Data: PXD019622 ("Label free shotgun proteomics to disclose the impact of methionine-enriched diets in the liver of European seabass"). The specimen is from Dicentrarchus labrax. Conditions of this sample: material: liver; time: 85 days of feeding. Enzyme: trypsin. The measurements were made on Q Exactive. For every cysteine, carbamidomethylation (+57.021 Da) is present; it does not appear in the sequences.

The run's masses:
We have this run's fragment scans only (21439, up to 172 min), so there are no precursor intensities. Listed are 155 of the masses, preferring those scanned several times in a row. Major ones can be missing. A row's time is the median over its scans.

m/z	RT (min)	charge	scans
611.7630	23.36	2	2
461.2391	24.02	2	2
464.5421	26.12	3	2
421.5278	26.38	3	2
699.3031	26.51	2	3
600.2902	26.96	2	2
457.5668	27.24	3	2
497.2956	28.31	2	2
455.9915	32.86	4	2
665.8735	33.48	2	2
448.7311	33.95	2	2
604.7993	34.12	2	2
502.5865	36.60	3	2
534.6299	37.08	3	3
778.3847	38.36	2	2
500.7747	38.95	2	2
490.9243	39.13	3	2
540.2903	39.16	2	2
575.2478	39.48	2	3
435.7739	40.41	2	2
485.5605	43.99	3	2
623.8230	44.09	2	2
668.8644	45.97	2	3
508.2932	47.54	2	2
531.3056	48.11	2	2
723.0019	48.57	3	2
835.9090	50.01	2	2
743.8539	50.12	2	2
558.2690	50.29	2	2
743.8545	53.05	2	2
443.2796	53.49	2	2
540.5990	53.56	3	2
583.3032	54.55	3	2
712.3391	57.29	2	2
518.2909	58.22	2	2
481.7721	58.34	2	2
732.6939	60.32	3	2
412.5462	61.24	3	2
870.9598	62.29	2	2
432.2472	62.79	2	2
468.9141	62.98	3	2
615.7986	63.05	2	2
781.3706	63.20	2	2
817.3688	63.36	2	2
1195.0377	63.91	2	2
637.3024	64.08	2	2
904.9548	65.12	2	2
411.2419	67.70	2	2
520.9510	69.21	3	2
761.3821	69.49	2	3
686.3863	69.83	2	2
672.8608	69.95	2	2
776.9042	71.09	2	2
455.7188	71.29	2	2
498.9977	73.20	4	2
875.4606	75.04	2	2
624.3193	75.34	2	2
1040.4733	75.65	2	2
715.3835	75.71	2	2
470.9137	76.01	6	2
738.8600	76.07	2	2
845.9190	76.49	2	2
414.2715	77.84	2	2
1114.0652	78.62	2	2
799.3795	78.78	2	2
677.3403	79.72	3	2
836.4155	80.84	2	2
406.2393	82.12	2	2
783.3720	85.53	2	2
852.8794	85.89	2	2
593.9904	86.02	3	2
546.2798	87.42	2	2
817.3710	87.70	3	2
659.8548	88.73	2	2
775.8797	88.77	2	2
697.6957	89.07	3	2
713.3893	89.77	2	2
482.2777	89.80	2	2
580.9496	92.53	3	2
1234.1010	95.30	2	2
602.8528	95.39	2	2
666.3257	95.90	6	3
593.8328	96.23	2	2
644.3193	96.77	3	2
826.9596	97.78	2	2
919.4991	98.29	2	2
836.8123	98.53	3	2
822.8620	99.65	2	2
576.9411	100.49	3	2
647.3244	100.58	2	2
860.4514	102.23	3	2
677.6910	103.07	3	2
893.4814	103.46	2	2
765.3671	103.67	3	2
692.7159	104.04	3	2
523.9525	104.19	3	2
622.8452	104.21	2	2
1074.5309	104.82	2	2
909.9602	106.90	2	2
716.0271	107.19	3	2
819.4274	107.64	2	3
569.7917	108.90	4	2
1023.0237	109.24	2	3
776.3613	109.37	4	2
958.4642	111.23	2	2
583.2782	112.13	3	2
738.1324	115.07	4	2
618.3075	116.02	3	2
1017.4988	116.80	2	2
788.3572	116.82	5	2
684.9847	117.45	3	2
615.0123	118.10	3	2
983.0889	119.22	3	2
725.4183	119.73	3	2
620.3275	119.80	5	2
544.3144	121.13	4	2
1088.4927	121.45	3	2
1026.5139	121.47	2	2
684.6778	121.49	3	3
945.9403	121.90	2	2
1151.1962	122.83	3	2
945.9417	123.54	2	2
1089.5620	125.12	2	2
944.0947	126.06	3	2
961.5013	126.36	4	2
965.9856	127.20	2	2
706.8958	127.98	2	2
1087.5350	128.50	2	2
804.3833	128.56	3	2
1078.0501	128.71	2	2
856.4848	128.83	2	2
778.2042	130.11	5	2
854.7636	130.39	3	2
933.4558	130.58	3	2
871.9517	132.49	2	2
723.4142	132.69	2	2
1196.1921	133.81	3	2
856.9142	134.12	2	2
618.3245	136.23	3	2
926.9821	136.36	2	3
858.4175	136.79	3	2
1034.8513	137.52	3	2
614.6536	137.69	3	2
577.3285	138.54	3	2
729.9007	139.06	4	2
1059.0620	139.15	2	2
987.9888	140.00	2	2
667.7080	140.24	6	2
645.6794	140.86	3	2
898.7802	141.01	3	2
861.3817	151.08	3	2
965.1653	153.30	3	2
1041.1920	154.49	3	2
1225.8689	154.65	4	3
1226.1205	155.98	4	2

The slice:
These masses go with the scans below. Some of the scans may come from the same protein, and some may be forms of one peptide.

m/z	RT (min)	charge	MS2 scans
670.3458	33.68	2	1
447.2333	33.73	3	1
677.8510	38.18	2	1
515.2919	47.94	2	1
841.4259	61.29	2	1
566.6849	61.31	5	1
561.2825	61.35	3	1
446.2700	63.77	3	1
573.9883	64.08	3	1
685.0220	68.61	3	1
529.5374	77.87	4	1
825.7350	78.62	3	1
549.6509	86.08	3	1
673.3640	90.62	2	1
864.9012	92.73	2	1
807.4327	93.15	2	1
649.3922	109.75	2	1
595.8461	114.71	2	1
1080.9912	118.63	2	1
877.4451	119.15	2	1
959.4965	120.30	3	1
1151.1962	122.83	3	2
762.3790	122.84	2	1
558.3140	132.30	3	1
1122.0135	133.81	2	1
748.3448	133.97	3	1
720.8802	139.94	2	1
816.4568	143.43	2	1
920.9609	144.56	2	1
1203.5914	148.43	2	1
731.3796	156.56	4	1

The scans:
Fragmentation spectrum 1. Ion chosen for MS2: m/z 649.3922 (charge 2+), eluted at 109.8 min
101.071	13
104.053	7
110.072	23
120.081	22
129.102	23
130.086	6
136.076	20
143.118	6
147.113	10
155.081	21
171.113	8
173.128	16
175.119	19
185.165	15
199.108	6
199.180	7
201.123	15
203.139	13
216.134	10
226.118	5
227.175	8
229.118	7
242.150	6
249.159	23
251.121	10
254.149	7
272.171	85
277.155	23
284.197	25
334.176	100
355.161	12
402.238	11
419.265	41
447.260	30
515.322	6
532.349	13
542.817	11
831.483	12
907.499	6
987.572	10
Potential peptides: unidentified

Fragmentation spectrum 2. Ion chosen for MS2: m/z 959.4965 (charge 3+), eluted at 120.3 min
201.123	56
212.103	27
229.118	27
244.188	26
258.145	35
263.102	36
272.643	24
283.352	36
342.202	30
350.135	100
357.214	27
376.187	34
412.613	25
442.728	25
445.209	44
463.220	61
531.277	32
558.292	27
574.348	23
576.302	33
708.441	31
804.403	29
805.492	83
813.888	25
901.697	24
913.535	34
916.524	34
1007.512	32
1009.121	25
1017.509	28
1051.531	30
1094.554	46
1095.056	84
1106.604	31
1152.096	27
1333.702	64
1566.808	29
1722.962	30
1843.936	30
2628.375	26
Potential peptides: {"ISFDLLSSVALSGTNHEGDQPPHLTLK": "90%"}
Protein: Electron transfer flavoprotein-ubiquinone oxidoreductase (etfdh, A0A8C4HPZ1)
Ion assignments: 201.12 -> b2, 258.15 -> SVA internal, 342.20 -> DLL internal, 350.14 -> SFD internal, 376.19 -> FDL internal, 445.21 -> b4-H2O, 463.22 -> b4, 558.29 -> b5-H2O, 576.30 -> b5, 708.44 -> y6, 805.49 -> y7, 813.89 -> y15-NH3 2+, 916.52 -> y8-NH3, 1007.51 -> y19 2+, 1094.55 -> y21 2+, 1095.06 -> y21 2+ 13C, 1843.94 -> y17

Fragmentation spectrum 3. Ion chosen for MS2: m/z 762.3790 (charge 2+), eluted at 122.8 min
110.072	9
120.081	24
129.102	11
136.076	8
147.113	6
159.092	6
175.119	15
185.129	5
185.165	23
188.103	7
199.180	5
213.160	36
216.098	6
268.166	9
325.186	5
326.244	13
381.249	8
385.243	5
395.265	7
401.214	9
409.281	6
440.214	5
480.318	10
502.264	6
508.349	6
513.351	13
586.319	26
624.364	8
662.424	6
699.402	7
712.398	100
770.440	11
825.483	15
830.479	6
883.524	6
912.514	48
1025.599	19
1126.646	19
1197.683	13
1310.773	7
Potential peptides: {"NTFM(ox)MIALPNLDK": "50%", "NTFMM(ox)IALPNLDK": "40%"}
Too few site-determining ions to place the modification firmly.
Protein: Kynurenine 3-monooxygenase (KMO, A0A8C4GT33)
Ion assignments under the best match: 120.08 -> imm(F), 129.10 -> y1-H2O, 147.11 -> y1, 188.10 -> a2, 216.10 -> b2, 586.32 -> y5, 699.40 -> y6, 770.44 -> y7, 883.52 -> y8
Probable second peptide in the scan: VLLATLSIPITPER (2+), giving 175.12 -> y1, 213.16 -> b2, 326.24 -> b3, 401.21 -> y3, 502.26 -> y4, 712.40 -> y6, 825.48 -> y7, 912.51 -> y8, 1025.60 -> y9, 1126.65 -> y10, 1197.68 -> y11, 1310.77 -> y12

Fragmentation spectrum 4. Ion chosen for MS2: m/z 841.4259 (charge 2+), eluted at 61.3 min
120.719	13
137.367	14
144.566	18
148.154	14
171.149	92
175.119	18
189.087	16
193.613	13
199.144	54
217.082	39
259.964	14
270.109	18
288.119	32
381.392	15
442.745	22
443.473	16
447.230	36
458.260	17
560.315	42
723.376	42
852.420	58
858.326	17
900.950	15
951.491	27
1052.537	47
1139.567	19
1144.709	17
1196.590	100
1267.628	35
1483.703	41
Potential peptides: {"VVSEAGSTVEYLGTNR": "99%"}
Protein: Cytochrome c oxidase subunit 7A2-like, mitochondrial (COX7R, E6ZHP9)
Ion assignments: 171.15 -> a2, 175.12 -> y1, 189.09 -> ST internal, 199.14 -> b2, 217.08 -> SE internal, 270.11 -> SEA-H2O internal, 288.12 -> SEA internal, 447.23 -> y4, 560.32 -> y5, 723.38 -> y6, 852.42 -> y7, 951.49 -> y8, 1052.54 -> y9, 1139.57 -> y10, 1196.59 -> y11, 1267.63 -> y12, 1483.70 -> y14

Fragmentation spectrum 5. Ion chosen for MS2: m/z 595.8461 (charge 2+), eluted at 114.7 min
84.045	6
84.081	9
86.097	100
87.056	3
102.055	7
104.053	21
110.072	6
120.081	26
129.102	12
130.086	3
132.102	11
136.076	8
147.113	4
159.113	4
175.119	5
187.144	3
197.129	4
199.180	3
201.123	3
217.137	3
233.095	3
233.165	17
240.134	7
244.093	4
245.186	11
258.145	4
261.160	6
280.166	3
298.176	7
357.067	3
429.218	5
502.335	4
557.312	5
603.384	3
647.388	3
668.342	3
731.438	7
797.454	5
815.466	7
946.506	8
Potential peptides: {"FLEKPVTMLL": "90%"}
Protein: Acetyltransferase component of pyruvate dehydrogenase complex (dlat, A0A8P4KE63)
Ion assignments: 84.05 -> imm(E-H2O), 84.08 -> imm(K-NH3), 86.10 -> imm(L/I), 102.06 -> imm(E), 104.05 -> imm(M), 120.08 -> imm(F), 132.10 -> y1, 197.13 -> PV internal, 201.12 -> VT internal, 233.10 -> TM internal, 233.17 -> a2, 240.13 -> EK-H2O internal, 245.19 -> y2, 258.15 -> EK internal, 261.16 -> b2, 280.17 -> PVT-H2O internal, 298.18 -> PVT internal, 429.22 -> PVTM internal, 797.45 -> b7-H2O, 815.47 -> b7, 946.51 -> b8

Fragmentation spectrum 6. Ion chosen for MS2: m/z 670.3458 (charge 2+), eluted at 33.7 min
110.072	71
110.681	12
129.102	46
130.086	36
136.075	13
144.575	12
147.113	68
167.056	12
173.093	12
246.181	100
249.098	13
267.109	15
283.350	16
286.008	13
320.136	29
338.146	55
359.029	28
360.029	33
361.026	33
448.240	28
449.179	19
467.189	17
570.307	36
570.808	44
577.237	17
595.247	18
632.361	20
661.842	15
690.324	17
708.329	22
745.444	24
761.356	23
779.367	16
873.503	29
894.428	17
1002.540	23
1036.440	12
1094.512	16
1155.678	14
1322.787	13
Potential peptides: {"EAHEQLAISDVK": "99%"}
Protein: Nucleolar protein 58 (nop58, A0A8C4H7H3)
Ion assignments: 110.07 -> imm(H), 129.10 -> y1-H2O, 130.09 -> y1-NH3, 147.11 -> y1, 173.09 -> a2, 246.18 -> y2, 249.10 -> HE-H2O internal, 267.11 -> HE internal, 320.14 -> b3-H2O, 338.15 -> b3, 448.24 -> y4, 449.18 -> b4-H2O, 467.19 -> b4, 570.31 -> y10 2+, 570.81 -> y10 2+ 13C, 577.24 -> b5-H2O, 595.25 -> b5, 632.36 -> y6, 690.32 -> b6-H2O, 708.33 -> b6, 745.44 -> y7, 761.36 -> b7-H2O, 779.37 -> b7, 873.50 -> y8, 1002.54 -> y9, 1094.51 -> b10

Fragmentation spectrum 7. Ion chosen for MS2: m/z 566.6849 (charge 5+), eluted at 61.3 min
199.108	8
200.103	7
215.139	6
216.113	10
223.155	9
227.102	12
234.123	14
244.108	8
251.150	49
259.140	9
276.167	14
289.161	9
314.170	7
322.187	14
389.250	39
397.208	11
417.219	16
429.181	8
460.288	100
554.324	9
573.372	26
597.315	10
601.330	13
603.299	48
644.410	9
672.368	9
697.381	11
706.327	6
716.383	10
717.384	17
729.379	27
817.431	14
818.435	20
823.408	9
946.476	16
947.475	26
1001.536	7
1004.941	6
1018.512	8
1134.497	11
Potential peptides: {"LHAQFPEHYPDNNHKPEMAIALTR": "90%"}
Protein: Mannose-6-phosphate isomerase (mpi, A0A8C4DFI7)
Ion assignments: 199.11 -> PE-CO internal, 200.10 -> AQ internal, 215.14 -> LT internal, 223.16 -> a2, 227.10 -> PE internal, 251.15 -> b2, 259.14 -> y2-NH3, 276.17 -> y2, 322.19 -> b3, 389.25 -> y3, 429.18 -> PEMA internal, 460.29 -> y4, 573.37 -> y5, 597.32 -> b5, 644.41 -> y6, 706.33 -> PDNNHK internal, 823.41 -> b7, 1001.54 -> y9

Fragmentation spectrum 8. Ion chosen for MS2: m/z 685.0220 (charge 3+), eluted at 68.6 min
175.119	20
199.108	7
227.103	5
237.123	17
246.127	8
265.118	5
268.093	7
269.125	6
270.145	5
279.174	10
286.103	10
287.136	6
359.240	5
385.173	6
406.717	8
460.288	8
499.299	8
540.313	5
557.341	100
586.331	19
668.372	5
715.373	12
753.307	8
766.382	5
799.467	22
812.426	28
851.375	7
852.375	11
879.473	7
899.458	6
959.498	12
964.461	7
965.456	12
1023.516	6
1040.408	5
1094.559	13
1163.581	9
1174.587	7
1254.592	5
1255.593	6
Potential peptides: {"ASQIGAHTLSGACLEPTALR": "99%"}
Protein: Electron transfer flavoprotein-ubiquinone oxidoreductase (etfdh, A0A8C4HPZ1)
Ion assignments: 175.12 -> y1, 199.11 -> PT internal, 227.10 -> EP internal, 269.13 -> b3-H2O, 270.15 -> PTA internal, 279.17 -> y5 2+, 287.14 -> b3, 359.24 -> y3, 460.29 -> y4, 540.31 -> y5-NH3, 557.34 -> y5, 668.37 -> y6-H2O, 766.38 -> b8, 799.47 -> y7, 879.47 -> b9, 959.50 -> y8, 1023.52 -> b11, 1094.56 -> b12, 1174.59 -> y11, 1254.59 -> b13, 1255.59 -> b13 13C

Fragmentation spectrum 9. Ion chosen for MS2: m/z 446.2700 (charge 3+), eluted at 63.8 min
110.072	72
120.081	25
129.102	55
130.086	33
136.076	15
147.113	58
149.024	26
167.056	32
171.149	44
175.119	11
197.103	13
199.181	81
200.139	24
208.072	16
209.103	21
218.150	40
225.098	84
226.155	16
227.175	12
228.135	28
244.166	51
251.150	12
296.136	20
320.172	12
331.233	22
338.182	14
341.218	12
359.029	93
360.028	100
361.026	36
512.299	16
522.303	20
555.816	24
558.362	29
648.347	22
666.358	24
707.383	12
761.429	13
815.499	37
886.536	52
Potential peptides: {"LISHAGSLLNLAK": "99%"}
Protein: Nucleolar protein 58 (nop58, A0A8C4H7H3)
Ion assignments: 110.07 -> imm(H), 129.10 -> y1-H2O, 130.09 -> y1-NH3, 147.11 -> y1, 197.10 -> SH-CO internal, 199.18 -> a2, 200.14 -> y2-H2O, 209.10 -> HA internal, 218.15 -> y2, 225.10 -> SH internal, 227.18 -> b2, 228.14 -> LN internal, 296.14 -> SHA internal, 320.17 -> ISH-H2O internal, 331.23 -> y3, 338.18 -> ISH internal, 341.22 -> LLN internal, 512.30 -> y10 2+, 522.30 -> b5, 555.82 -> y11 2+, 558.36 -> y5, 648.35 -> b7-H2O, 666.36 -> b7, 761.43 -> b8-H2O, 815.50 -> y8, 886.54 -> y9

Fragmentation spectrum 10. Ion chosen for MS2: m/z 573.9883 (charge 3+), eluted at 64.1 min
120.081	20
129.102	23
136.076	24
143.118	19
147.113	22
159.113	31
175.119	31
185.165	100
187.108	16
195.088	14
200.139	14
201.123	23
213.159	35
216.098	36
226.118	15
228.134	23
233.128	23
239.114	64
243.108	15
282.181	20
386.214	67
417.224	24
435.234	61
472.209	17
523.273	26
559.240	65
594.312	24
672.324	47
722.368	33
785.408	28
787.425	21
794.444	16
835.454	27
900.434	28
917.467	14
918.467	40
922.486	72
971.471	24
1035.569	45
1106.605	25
Potential peptides: {"VLSVNTALSIQAHPNR": "99%"}
Protein: Mannose-6-phosphate isomerase (mpi, A0A8C4DFI7)
Ion assignments: 175.12 -> y1, 185.17 -> a2, 213.16 -> b2, 282.18 -> b3-H2O, 386.21 -> y3, 523.27 -> y4, 594.31 -> y5, 722.37 -> y6, 835.45 -> y7, 922.49 -> y8, 1035.57 -> y9, 1106.61 -> y10

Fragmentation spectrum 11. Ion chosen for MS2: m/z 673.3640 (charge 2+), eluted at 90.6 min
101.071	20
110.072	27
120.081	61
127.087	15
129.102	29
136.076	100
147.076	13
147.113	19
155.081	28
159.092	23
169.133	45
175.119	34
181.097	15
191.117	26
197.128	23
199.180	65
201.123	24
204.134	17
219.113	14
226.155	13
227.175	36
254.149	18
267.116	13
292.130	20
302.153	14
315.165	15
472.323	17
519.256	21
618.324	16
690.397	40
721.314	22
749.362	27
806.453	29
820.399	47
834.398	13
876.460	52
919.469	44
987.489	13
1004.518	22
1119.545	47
Potential peptides: {"LLDQGESMLLAR": "99%"}
Protein: Microtubule-actin cross-linking factor 1 (macf1a, A0A8C4I9L4)
Ion assignments: 101.07 -> imm(Q), 175.12 -> y1, 199.18 -> a2, 227.18 -> b2, 472.32 -> y4, 690.40 -> y6, 876.46 -> y8, 987.49 -> b9, 1004.52 -> y9, 1119.55 -> y10

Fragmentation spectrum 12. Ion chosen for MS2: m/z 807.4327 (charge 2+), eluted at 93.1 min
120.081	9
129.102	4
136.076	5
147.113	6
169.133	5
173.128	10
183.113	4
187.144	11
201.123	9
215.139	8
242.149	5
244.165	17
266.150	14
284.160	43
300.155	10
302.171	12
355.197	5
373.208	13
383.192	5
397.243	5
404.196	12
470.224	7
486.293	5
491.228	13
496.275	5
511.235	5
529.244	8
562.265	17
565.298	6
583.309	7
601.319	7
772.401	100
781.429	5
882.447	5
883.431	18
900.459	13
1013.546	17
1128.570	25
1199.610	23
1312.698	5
Potential peptides: {"ISTLADLQPLASCPK": "99%"}
Protein: Geranylgeranyl transferase type-2 subunit alpha (rabggta, A0A8C4EZY7)
Ion assignments: 129.10 -> y1-H2O, 147.11 -> y1, 173.13 -> a2, 183.11 -> b2-H2O, 187.14 -> TL-CO internal, 201.12 -> b2, 215.14 -> TL internal, 242.15 -> LQ internal, 244.17 -> y2, 284.16 -> b3-H2O, 300.16 -> LAD internal, 302.17 -> b3, 373.21 -> STLA internal, 397.24 -> b4-H2O, 404.20 -> y3, 486.29 -> b5, 491.23 -> y4, 529.24 -> PLASC internal, 562.27 -> y5, 583.31 -> b6-H2O, 601.32 -> b6, 772.40 -> y7, 882.45 -> y8-H2O, 883.43 -> y8-NH3, 900.46 -> y8, 1013.55 -> y9, 1128.57 -> y10, 1199.61 -> y11, 1312.70 -> y12

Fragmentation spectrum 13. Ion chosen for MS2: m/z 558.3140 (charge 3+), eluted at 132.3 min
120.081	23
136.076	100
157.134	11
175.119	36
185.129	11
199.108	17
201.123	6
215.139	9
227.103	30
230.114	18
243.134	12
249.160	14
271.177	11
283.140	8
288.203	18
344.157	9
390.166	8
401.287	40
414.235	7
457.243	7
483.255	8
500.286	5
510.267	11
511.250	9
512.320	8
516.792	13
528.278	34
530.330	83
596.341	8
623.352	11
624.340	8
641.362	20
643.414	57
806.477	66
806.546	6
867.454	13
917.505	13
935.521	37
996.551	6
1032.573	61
Potential peptides: {"IATQNLPEYLELLR": "99%"}
Protein: Transmembrane protein 214 (tmem214, A0A8C4DE24)
Ion assignments: 136.08 -> imm(Y), 157.13 -> a2, 175.12 -> y1, 185.13 -> b2, 199.11 -> PE-CO internal, 215.14 -> LE-CO internal, 227.10 -> PE internal, 230.11 -> TQ internal, 243.13 -> LE internal, 271.18 -> y2-NH3, 288.20 -> y2, 344.16 -> TQN internal, 390.17 -> PEY internal, 401.29 -> y3, 414.24 -> b4, 457.24 -> TQNL internal, 500.29 -> a5, 510.27 -> b5-H2O, 511.25 -> b5-NH3, 512.32 -> y4-H2O, 516.79 -> y8 2+, 528.28 -> b5, 530.33 -> y4, 623.35 -> b6-H2O, 624.34 -> b6-NH3, 641.36 -> b6, 643.41 -> y5, 806.48 -> y6, 867.45 -> b8, 917.51 -> y7-H2O, 935.52 -> y7, 1032.57 -> y8

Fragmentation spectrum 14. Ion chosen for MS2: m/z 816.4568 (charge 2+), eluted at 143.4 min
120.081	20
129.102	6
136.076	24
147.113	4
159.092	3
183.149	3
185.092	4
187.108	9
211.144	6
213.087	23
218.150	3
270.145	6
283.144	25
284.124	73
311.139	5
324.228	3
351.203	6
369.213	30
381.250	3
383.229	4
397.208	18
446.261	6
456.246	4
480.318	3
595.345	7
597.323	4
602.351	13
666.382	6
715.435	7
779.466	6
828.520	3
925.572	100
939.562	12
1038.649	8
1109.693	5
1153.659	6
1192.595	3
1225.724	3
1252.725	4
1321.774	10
Potential peptides: {"YFPDAIPLIGVDALK": "99%"}
Protein: Kynurenine 3-monooxygenase (KMO, A0A8C4GT33)
Ion assignments: 120.08 -> imm(F), 129.10 -> y1-H2O, 136.08 -> imm(Y), 147.11 -> y1, 183.15 -> IP-CO internal, 185.09 -> PD-CO internal, 211.14 -> IP internal, 213.09 -> PD internal, 283.14 -> a2, 284.12 -> PDA internal, 311.14 -> b2, 324.23 -> IPL internal, 381.25 -> PLIG internal, 397.21 -> PDAI internal, 446.26 -> y4, 480.32 -> PLIGV internal, 595.35 -> PLIGVD internal, 602.35 -> y6, 715.44 -> y7, 828.52 -> y8, 925.57 -> y9, 1038.65 -> y10, 1109.69 -> y11, 1321.77 -> y13

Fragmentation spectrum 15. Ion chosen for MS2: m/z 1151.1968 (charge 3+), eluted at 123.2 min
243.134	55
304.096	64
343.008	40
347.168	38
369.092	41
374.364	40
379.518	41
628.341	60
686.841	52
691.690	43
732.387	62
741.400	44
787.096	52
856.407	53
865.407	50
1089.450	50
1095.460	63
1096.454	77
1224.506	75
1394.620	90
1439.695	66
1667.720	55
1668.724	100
Potential peptides: {"LLEELEEGQKGEGDGTVSWGLEDDEDMTLTR": "60%"}
Protein: Ubiquitin-conjugating enzyme E2 variant 2 (A0A8C4IRR3), if the peptide is right
Ion assignments: 865.41 -> y7, 1095.46 -> y9, 1224.51 -> y10, 1394.62 -> y12, 1667.72 -> y14, 1668.72 -> y14 13C

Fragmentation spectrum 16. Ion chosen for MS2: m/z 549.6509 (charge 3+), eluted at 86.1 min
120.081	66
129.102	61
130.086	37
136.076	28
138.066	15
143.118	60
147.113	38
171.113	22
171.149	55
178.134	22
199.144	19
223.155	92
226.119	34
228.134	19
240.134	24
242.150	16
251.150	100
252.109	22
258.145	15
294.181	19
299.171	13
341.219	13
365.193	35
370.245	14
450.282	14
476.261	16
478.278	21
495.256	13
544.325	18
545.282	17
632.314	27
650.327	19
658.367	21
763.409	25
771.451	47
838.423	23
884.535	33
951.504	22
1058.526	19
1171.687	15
Potential peptides: {"HLPQSSLLLNHLFK": "99%"}
Protein: Transmembrane protein 214 (tmem214, A0A8C4DE24)
Ion assignments: 120.08 -> imm(F), 129.10 -> y1-H2O, 130.09 -> y1-NH3, 147.11 -> y1, 223.16 -> a2, 226.12 -> PQ internal, 228.13 -> LN internal, 251.15 -> b2, 252.11 -> NH internal, 294.18 -> y2, 341.22 -> LLN internal, 365.19 -> LNH internal, 476.26 -> b4, 478.28 -> LLNH internal, 544.33 -> y4, 545.28 -> b5-H2O, 632.31 -> b6-H2O, 650.33 -> b6, 658.37 -> y5, 763.41 -> b7, 771.45 -> y6, 884.54 -> y7, 1171.69 -> y10

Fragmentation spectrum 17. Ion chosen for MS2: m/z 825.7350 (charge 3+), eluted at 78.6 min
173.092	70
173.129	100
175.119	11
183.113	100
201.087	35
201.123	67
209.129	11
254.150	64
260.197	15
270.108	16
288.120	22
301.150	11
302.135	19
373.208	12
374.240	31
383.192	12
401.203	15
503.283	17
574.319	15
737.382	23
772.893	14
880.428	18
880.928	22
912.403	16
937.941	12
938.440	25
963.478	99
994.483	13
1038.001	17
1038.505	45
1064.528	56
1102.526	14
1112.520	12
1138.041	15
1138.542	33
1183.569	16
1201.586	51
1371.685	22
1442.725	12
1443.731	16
Potential peptides: {"VTAESLDSETAGLHTPEYAENLK": "99%"}
Protein: Electron transfer flavoprotein-ubiquinone oxidoreductase (etfdh, A0A8C4HPZ1)
Ion assignments: 173.09 -> TA internal, 173.13 -> a2, 183.11 -> b2-H2O, 201.09 -> AE internal, 201.12 -> b2, 254.15 -> b3-H2O, 260.20 -> y2, 270.11 -> AES-H2O internal, 288.12 -> AES internal, 302.14 -> TAE internal, 373.21 -> a4, 374.24 -> y3, 383.19 -> b4-H2O, 401.20 -> b4, 503.28 -> y4, 574.32 -> y5, 737.38 -> y6, 880.43 -> y16 2+, 880.93 -> y16 2+ 13C, 937.94 -> y17 2+, 938.44 -> y17 2+ 13C, 963.48 -> y8, 994.48 -> y18 2+, 1038.00 -> y19 2+, 1064.53 -> y9, 1102.53 -> y20 2+, 1138.04 -> y21 2+, 1138.54 -> y21 2+ 13C, 1183.57 -> y10-H2O, 1201.59 -> y10, 1371.69 -> y12, 1442.73 -> y13, 1443.73 -> y13 13C

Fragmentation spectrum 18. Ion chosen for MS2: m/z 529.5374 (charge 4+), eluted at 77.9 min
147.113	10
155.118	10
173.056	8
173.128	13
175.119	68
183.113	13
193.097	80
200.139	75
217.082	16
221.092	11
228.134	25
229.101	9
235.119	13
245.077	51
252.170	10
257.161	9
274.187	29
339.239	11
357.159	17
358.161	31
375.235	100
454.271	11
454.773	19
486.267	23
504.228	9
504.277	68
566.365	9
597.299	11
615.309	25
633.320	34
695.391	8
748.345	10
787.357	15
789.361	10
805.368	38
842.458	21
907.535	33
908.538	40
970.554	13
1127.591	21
Potential peptides: no peptide assigned

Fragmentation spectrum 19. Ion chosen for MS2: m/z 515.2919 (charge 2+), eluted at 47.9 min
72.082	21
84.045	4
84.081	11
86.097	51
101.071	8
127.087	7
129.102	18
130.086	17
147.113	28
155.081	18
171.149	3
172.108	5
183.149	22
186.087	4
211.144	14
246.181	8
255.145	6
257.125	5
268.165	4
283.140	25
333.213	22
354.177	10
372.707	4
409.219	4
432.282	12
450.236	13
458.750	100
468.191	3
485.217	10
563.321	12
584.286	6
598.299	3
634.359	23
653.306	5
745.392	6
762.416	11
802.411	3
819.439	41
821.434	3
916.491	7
Potential peptides: {"LPGQAMVSVK": "99%"}
Protein: Kynurenine 3-monooxygenase (KMO, A0A8C4GT33)
Ion assignments: 72.08 -> imm(V), 84.05 -> imm(Q-NH3), 84.08 -> imm(K-NH3), 86.10 -> imm(L/I), 101.07 -> imm(Q), 127.09 -> PG-CO internal, 129.10 -> y1-H2O, 130.09 -> y1-NH3, 147.11 -> y1, 155.08 -> PG internal, 183.15 -> a2, 186.09 -> GQ internal, 211.14 -> b2, 246.18 -> y2, 257.13 -> GQA internal, 268.17 -> b3, 283.14 -> PGQ internal, 333.21 -> y3, 354.18 -> PGQA internal, 372.71 -> y7-H2O 2+, 432.28 -> y4, 450.24 -> b5-NH3, 458.75 -> y9 2+, 485.22 -> PGQAM internal, 563.32 -> y5, 584.29 -> PGQAMV internal, 598.30 -> b6, 634.36 -> y6, 745.39 -> y7-NH3, 762.42 -> y7, 802.41 -> y8-NH3, 819.44 -> y8, 916.49 -> y9

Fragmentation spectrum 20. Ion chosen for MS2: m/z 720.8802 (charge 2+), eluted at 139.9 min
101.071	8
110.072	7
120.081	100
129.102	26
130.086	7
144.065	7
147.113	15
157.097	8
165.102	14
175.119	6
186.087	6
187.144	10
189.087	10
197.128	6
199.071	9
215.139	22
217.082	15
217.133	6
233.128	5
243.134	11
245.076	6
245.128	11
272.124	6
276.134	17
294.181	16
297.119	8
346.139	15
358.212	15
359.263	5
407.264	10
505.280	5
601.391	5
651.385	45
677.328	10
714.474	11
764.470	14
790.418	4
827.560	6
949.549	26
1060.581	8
Potential peptides: {"DTFQGQLPFLFK": "99%"}
Protein: Mannose-6-phosphate isomerase (mpi, A0A8C4DFI7)
Ion assignments: 101.07 -> imm(Q), 120.08 -> imm(F), 129.10 -> y1-H2O, 130.09 -> y1-NH3, 147.11 -> y1, 186.09 -> QG internal, 189.09 -> a2, 199.07 -> b2-H2O, 217.08 -> b2, 217.13 -> PF-CO internal, 245.13 -> PF internal, 276.13 -> FQ internal, 294.18 -> y2, 346.14 -> b3-H2O, 358.21 -> LPF internal, 407.26 -> y3, 505.28 -> PFLF internal, 651.39 -> y5, 764.47 -> y6, 949.55 -> y8, 1060.58 -> y9-NH3

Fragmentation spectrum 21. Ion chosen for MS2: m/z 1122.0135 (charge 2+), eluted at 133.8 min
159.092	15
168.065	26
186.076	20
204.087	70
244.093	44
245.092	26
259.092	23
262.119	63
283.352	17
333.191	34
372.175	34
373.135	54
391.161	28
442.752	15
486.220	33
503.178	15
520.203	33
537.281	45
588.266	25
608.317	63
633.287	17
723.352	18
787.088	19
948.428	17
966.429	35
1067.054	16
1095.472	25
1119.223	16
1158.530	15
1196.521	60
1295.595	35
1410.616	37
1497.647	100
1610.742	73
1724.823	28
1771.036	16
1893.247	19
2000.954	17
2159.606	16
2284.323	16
Potential peptides: {"FNEELLSDVTEENDAGFWK": "99%"}
Protein: UDP-glucose ceramide glucosyltransferase-like 1 (uggt1, A0A8C4EPZ9)
Ion assignments: 159.09 -> imm(W), 244.09 -> NE internal, 245.09 -> b2-NH3, 259.09 -> EE internal, 262.12 -> b2, 333.19 -> y2, 372.18 -> EEL internal, 373.14 -> NEE internal, 391.16 -> b3, 486.22 -> NEEL internal, 503.18 -> b4-NH3, 520.20 -> b4, 537.28 -> y4, 608.32 -> y5, 633.29 -> b5, 723.35 -> y6, 948.43 -> b8, 966.43 -> y8, 1095.47 -> y9, 1196.52 -> y10, 1295.60 -> y11, 1410.62 -> y12, 1497.65 -> y13, 1610.74 -> y14

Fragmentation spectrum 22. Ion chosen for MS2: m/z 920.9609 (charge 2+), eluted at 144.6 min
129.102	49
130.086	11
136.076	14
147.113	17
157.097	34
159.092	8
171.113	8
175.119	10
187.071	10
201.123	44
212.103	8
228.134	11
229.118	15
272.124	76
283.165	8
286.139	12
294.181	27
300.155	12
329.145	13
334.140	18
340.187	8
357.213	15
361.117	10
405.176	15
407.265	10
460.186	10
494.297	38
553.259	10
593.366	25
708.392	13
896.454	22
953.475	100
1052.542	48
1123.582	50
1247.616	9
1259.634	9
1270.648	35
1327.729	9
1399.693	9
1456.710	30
Potential peptides: {"GVDIGEFAVGGMDVSLFK": "99%"}
Protein: UDP-glucose ceramide glucosyltransferase-like 1 (uggt1, A0A8C4EPZ9)
Ion assignments: 129.10 -> a2, 130.09 -> y1-NH3, 147.11 -> y1, 157.10 -> b2, 171.11 -> IG internal, 187.07 -> GE internal, 201.12 -> SL internal, 228.13 -> AVG internal, 229.12 -> DI internal, 272.12 -> b3, 286.14 -> DIG internal, 294.18 -> y2, 300.16 -> IGE internal, 334.14 -> GEF internal, 361.12 -> GGMD internal, 405.18 -> GEFA internal, 407.27 -> y3, 494.30 -> y4, 553.26 -> b6-H2O, 593.37 -> y5, 708.39 -> y6, 896.45 -> y8, 953.48 -> y9, 1052.54 -> y10, 1123.58 -> y11, 1270.65 -> y12, 1399.69 -> y13, 1456.71 -> y14

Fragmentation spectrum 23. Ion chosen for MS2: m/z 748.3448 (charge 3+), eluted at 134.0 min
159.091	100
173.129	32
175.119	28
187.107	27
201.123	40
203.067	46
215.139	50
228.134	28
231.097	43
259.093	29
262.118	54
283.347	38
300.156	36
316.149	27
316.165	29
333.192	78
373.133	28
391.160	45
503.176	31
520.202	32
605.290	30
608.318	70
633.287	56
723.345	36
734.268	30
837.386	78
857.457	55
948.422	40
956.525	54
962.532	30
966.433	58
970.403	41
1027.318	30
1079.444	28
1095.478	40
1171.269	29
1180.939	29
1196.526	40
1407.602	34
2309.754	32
The same neutral mass as scan 21, in a different charge state and at about the same time. Recurring here: scan 21's b5, b8, y2, y5, y6, y8, y9 and y10.
Potential peptides: {"FNEELLSDVTEENDAGFWK": "99%"}
Protein: UDP-glucose ceramide glucosyltransferase-like 1 (uggt1, A0A8C4EPZ9)
Ion assignments: 159.09 -> imm(W), 173.13 -> LS-CO internal, 201.12 -> LS internal, 203.07 -> SD internal, 231.10 -> TE internal, 259.09 -> EE internal, 262.12 -> b2, 316.15 -> LSD internal, 316.17 -> y2-NH3, 333.19 -> y2, 373.13 -> NEE internal, 391.16 -> b3, 503.18 -> b4-NH3, 520.20 -> b4, 605.29 -> a5, 608.32 -> y5, 633.29 -> b5, 723.35 -> y6, 837.39 -> y7, 948.42 -> b8, 966.43 -> y8, 1095.48 -> y9, 1196.53 -> y10

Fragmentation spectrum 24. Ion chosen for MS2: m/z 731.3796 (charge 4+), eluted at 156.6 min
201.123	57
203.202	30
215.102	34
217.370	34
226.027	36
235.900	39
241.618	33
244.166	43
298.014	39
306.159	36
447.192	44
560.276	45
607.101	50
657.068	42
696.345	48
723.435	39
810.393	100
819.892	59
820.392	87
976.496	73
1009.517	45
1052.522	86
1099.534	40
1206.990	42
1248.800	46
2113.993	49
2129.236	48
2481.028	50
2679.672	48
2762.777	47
Potential peptides: {"VDTMIVQAISLLDDLDKELNNYIMR": "90%"}
Protein: Nucleolar protein 58 (nop58, A0A8C4H7H3)
Ion assignments: 215.10 -> b2, 306.16 -> y2, 447.19 -> b4, 560.28 -> b5, 696.35 -> y5, 810.39 -> y6, 819.89 -> y13 2+, 820.39 -> y13 2+ 13C, 976.50 -> y16 2+, 1052.52 -> y8

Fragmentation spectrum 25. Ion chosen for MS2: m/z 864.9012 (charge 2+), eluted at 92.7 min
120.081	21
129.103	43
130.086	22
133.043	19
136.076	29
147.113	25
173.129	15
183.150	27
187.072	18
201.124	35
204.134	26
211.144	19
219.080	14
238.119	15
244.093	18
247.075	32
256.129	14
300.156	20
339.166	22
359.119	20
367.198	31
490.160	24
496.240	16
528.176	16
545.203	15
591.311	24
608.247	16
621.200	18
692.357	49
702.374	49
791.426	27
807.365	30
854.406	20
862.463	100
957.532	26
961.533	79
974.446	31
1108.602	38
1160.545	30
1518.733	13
Potential peptides: {"MDENMFVAVTSTNAAK": "99%"}
Protein: Dihydropyrimidinase like 3 (dpysl3, A0A8C4HKY2)
Ion assignments: 120.08 -> imm(F), 129.10 -> y1-H2O, 130.09 -> y1-NH3, 147.11 -> y1, 201.12 -> y2-NH3, 219.08 -> a2, 244.09 -> EN internal, 247.08 -> b2, 359.12 -> DEN internal, 490.16 -> b4, 591.31 -> y6, 621.20 -> b5, 692.36 -> y7, 791.43 -> y8, 862.46 -> y9, 961.53 -> y10, 1108.60 -> y11

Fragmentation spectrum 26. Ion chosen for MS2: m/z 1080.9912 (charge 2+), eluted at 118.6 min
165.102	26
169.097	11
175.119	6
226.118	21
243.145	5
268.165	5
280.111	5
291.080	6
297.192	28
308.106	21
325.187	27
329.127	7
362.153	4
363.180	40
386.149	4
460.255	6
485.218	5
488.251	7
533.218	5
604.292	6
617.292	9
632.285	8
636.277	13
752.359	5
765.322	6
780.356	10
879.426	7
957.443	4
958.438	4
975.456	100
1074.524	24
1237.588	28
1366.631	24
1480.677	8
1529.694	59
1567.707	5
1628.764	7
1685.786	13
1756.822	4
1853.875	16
Potential peptides: {"FCPAGVYEYVPLETGDGMR": "99%"}
Protein: Electron transfer flavoprotein-ubiquinone oxidoreductase (etfdh, A0A8C4HPZ1)
Ion assignments: 169.10 -> PA internal, 175.12 -> y1, 226.12 -> PAG internal, 280.11 -> a2, 308.11 -> b2, 325.19 -> PAGV internal, 329.13 -> CPA internal, 363.18 -> y3, 386.15 -> CPAG internal, 488.25 -> PAGVY internal, 533.22 -> b5, 604.29 -> a6, 617.29 -> PAGVYE internal, 632.29 -> b6, 636.28 -> y6, 765.32 -> y7, 957.44 -> y9-H2O, 958.44 -> y9-NH3, 975.46 -> y9, 1074.52 -> y10, 1237.59 -> y11, 1366.63 -> y12, 1529.69 -> y13, 1628.76 -> y14, 1685.79 -> y15, 1756.82 -> y16, 1853.88 -> y17

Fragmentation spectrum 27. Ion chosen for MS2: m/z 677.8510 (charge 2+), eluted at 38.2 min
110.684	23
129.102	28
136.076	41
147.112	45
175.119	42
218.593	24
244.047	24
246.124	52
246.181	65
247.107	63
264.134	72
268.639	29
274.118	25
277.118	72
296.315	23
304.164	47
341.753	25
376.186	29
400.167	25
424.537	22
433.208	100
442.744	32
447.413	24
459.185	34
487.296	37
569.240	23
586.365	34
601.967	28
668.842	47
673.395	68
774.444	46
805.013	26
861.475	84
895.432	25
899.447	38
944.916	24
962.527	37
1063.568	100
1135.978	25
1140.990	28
Potential peptides: {"QYTTSTSVALQR": "99%"}
Protein: Huntingtin (htt, A0A8P4K7P9)
Ion assignments: 136.08 -> imm(Y), 175.12 -> y1, 264.13 -> a2, 274.12 -> b2-H2O, 487.30 -> y4, 586.37 -> y5, 668.84 -> precursor-H2O 2+, 673.40 -> y6, 774.44 -> y7, 861.48 -> y8, 962.53 -> y9, 1063.57 -> y10

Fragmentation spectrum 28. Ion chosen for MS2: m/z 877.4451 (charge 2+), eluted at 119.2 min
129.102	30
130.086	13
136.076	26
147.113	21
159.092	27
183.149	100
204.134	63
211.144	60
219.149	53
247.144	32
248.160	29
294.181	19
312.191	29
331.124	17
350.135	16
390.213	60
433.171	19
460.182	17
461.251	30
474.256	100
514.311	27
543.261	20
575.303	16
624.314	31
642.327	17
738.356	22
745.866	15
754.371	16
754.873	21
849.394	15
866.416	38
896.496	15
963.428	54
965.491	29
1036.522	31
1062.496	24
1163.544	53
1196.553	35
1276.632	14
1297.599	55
Potential peptides: {"VFPLTCAVQNYAWGK": "90%"}
Protein: Mannose-6-phosphate isomerase (mpi, A0A8C4DFI7)
Ion assignments: 129.10 -> y1-H2O, 130.09 -> y1-NH3, 136.08 -> imm(Y), 147.11 -> y1, 159.09 -> imm(W), 183.15 -> PL-CO internal, 204.13 -> y2, 211.14 -> PL internal, 219.15 -> a2, 247.14 -> b2, 294.18 -> PLT-H2O internal, 312.19 -> PLT internal, 390.21 -> y3, 461.25 -> y4, 543.26 -> PLTCA internal, 624.31 -> y5, 642.33 -> PLTCAV internal, 738.36 -> y6, 754.37 -> y13 2+, 754.87 -> y13 2+ 13C, 849.39 -> y7-NH3, 866.42 -> y7, 965.49 -> y8, 1036.52 -> y9, 1196.55 -> y10, 1297.60 -> y11

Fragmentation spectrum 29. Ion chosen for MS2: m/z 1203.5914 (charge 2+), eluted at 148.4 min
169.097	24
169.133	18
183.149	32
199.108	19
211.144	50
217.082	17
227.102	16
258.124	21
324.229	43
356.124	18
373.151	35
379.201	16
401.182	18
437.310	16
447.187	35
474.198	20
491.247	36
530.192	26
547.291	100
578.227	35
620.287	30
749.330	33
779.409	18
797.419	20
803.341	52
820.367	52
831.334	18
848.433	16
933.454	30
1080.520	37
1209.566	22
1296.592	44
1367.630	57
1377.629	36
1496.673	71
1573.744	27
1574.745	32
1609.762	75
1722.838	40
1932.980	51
Potential peptides: {"WADTPLLLEASEFLAEESQEK": "99%"}
Protein: UDP-glucose ceramide glucosyltransferase-like 1 (uggt1, A0A8C4EPZ9)
Ion assignments: 183.15 -> PL-CO internal, 199.11 -> TP internal, 211.14 -> PL internal, 217.08 -> DT internal, 258.12 -> b2, 324.23 -> PLL internal, 373.15 -> b3, 437.31 -> PLLL internal, 474.20 -> b4, 491.25 -> y4, 620.29 -> y5, 749.33 -> y6, 779.41 -> b7-H2O, 797.42 -> b7, 803.34 -> y7-NH3, 820.37 -> y7, 933.45 -> y8, 1080.52 -> y9, 1209.57 -> y10, 1296.59 -> y11, 1367.63 -> y12, 1496.67 -> y13, 1609.76 -> y14, 1722.84 -> y15, 1932.98 -> y17

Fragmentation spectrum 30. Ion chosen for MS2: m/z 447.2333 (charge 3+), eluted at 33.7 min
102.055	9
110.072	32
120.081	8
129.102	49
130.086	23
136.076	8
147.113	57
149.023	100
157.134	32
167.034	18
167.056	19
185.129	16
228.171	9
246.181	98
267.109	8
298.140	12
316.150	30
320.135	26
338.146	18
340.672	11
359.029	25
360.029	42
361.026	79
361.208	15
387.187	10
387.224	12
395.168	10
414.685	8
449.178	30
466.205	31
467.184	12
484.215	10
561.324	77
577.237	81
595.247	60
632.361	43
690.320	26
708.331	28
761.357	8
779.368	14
The same neutral mass as scan 6, in a different charge state and at about the same time. Recurring here: that scan's b3, b4, b5, b6, b7, y1, y2 and y6.
Potential peptides: {"EAHEQLAISDVK": "99%"}
Protein: Nucleolar protein 58 (nop58, A0A8C4H7H3)
Ion assignments: 102.06 -> a1, 110.07 -> imm(H), 129.10 -> y1-H2O, 130.09 -> y1-NH3, 147.11 -> y1, 157.13 -> LA-CO internal, 185.13 -> LA internal, 228.17 -> y2-H2O, 246.18 -> y2, 267.11 -> HE internal, 298.14 -> ISD-H2O internal, 316.15 -> ISD internal, 320.14 -> b3-H2O, 338.15 -> b3, 361.21 -> y3, 387.19 -> AISD internal, 395.17 -> HEQ internal, 449.18 -> b4-H2O, 466.21 -> AHEQ internal, 467.18 -> b4, 561.32 -> y5, 577.24 -> b5-H2O, 595.25 -> b5, 632.36 -> y6, 690.32 -> b6-H2O, 708.33 -> b6, 761.36 -> b7-H2O, 779.37 -> b7

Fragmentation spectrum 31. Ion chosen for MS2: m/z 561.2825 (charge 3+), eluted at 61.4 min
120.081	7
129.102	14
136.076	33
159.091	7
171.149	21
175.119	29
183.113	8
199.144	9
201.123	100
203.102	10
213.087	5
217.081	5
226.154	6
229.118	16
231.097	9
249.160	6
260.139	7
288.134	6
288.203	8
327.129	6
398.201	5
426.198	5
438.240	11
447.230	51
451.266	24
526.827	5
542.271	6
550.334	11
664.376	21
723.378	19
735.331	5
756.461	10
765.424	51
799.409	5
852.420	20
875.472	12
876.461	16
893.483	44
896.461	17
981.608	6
The same neutral mass as scan 4, at another charge and at about the same time. Shared peaks include that scan's b2, y1, y4, y6 and y7.
Potential peptides: {"VVSEAGSTVEYLGTNR": "90%"}
Protein: Cytochrome c oxidase subunit 7A2-like, mitochondrial (COX7R, E6ZHP9)
Ion assignments: 136.08 -> imm(Y), 171.15 -> a2, 175.12 -> y1, 199.14 -> b2, 447.23 -> y4, 723.38 -> y6, 852.42 -> y7
Probable second peptide in the scan: DIQTNVYIR (2+), giving 229.12 -> b2, 288.20 -> y2, 451.27 -> y3, 550.33 -> y4, 664.38 -> y5, 765.42 -> y6, 893.48 -> y7

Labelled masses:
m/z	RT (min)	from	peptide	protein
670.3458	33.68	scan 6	EAHEQLAISDVK	nop58
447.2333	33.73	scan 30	EAHEQLAISDVK	nop58
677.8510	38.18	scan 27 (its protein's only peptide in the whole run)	QYTTSTSVALQR	htt (rests on one peptide)
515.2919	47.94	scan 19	LPGQAMVSVK	KMO
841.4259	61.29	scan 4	VVSEAGSTVEYLGTNR	COX7R
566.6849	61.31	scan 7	LHAQFPEHYPDNNHKPEMAIALTR	mpi
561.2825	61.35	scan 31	VVSEAGSTVEYLGTNR	COX7R
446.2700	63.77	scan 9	LISHAGSLLNLAK	nop58
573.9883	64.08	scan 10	VLSVNTALSIQAHPNR	mpi
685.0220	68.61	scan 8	ASQIGAHTLSGACLEPTALR	etfdh
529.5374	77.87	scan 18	not assigned	-
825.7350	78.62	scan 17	VTAESLDSETAGLHTPEYAENLK	etfdh
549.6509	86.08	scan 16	HLPQSSLLLNHLFK	tmem214
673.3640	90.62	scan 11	LLDQGESMLLAR	macf1a
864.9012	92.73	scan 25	MDENMFVAVTSTNAAK	dpysl3
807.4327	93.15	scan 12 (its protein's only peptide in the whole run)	ISTLADLQPLASCPK	rabggta (rests on one peptide)
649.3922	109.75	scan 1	not assigned	-
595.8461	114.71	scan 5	FLEKPVTMLL	dlat
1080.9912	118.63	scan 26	FCPAGVYEYVPLETGDGMR	etfdh
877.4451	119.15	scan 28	VFPLTCAVQNYAWGK	mpi
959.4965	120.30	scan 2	ISFDLLSSVALSGTNHEGDQPPHLTLK	etfdh
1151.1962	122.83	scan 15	LLEELEEGQKGEGDGTVSWGLEDDEDMTLTR (uncertain)	Ubiquitin-conjugating enzyme E2 variant 2 (A0A8C4IRR3), if the peptide is right
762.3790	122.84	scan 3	NTFM(ox)MIALPNLDK (site uncertain)	KMO
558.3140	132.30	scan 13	IATQNLPEYLELLR	tmem214
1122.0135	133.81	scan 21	FNEELLSDVTEENDAGFWK	uggt1
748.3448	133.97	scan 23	FNEELLSDVTEENDAGFWK	uggt1
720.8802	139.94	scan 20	DTFQGQLPFLFK	mpi
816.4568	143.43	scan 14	YFPDAIPLIGVDALK	KMO
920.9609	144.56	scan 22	GVDIGEFAVGGMDVSLFK	uggt1
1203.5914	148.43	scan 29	WADTPLLLEASEFLAEESQEK	uggt1
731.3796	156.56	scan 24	VDTMIVQAISLLDDLDKELNNYIMR	nop58

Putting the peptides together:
- Scans 2, 8, 17 and 26: 4 peptides of Electron transfer flavoprotein-ubiquinone oxidoreductase (etfdh, A0A8C4HPZ1). These scans cover residues 113-132, 425-447, 521-547 and 567-585 of its 624 residues.
- Scans 3, 14 and 19: 3 peptides of Kynurenine 3-monooxygenase (KMO, A0A8C4GT33). These scans cover residues 227-239, 268-282 and 288-297 of its 489 residues.
- Scans 6, 9, 24 and 30: 3 peptides of Nucleolar protein 58 (nop58, A0A8C4H7H3). These scans cover residues 83-94, 159-183 and 299-311 of its 540 residues.
- Scans 7, 10, 20 and 28: 4 peptides of Mannose-6-phosphate isomerase (mpi, A0A8C4DFI7). These scans cover residues 25-39, 107-134 and 140-163 of its 441 residues.
- Scans 13 and 16: 2 peptides of Transmembrane protein 214 (tmem214, A0A8C4DE24). These scans cover residues 231-244 and 408-421 of its 685 residues.
- Scans 21, 22, 23 and 29: 3 peptides of UDP-glucose ceramide glucosyltransferase-like 1 (uggt1, A0A8C4EPZ9). These scans cover residues 47-67, 836-853 and 1207-1225 of its 1538 residues.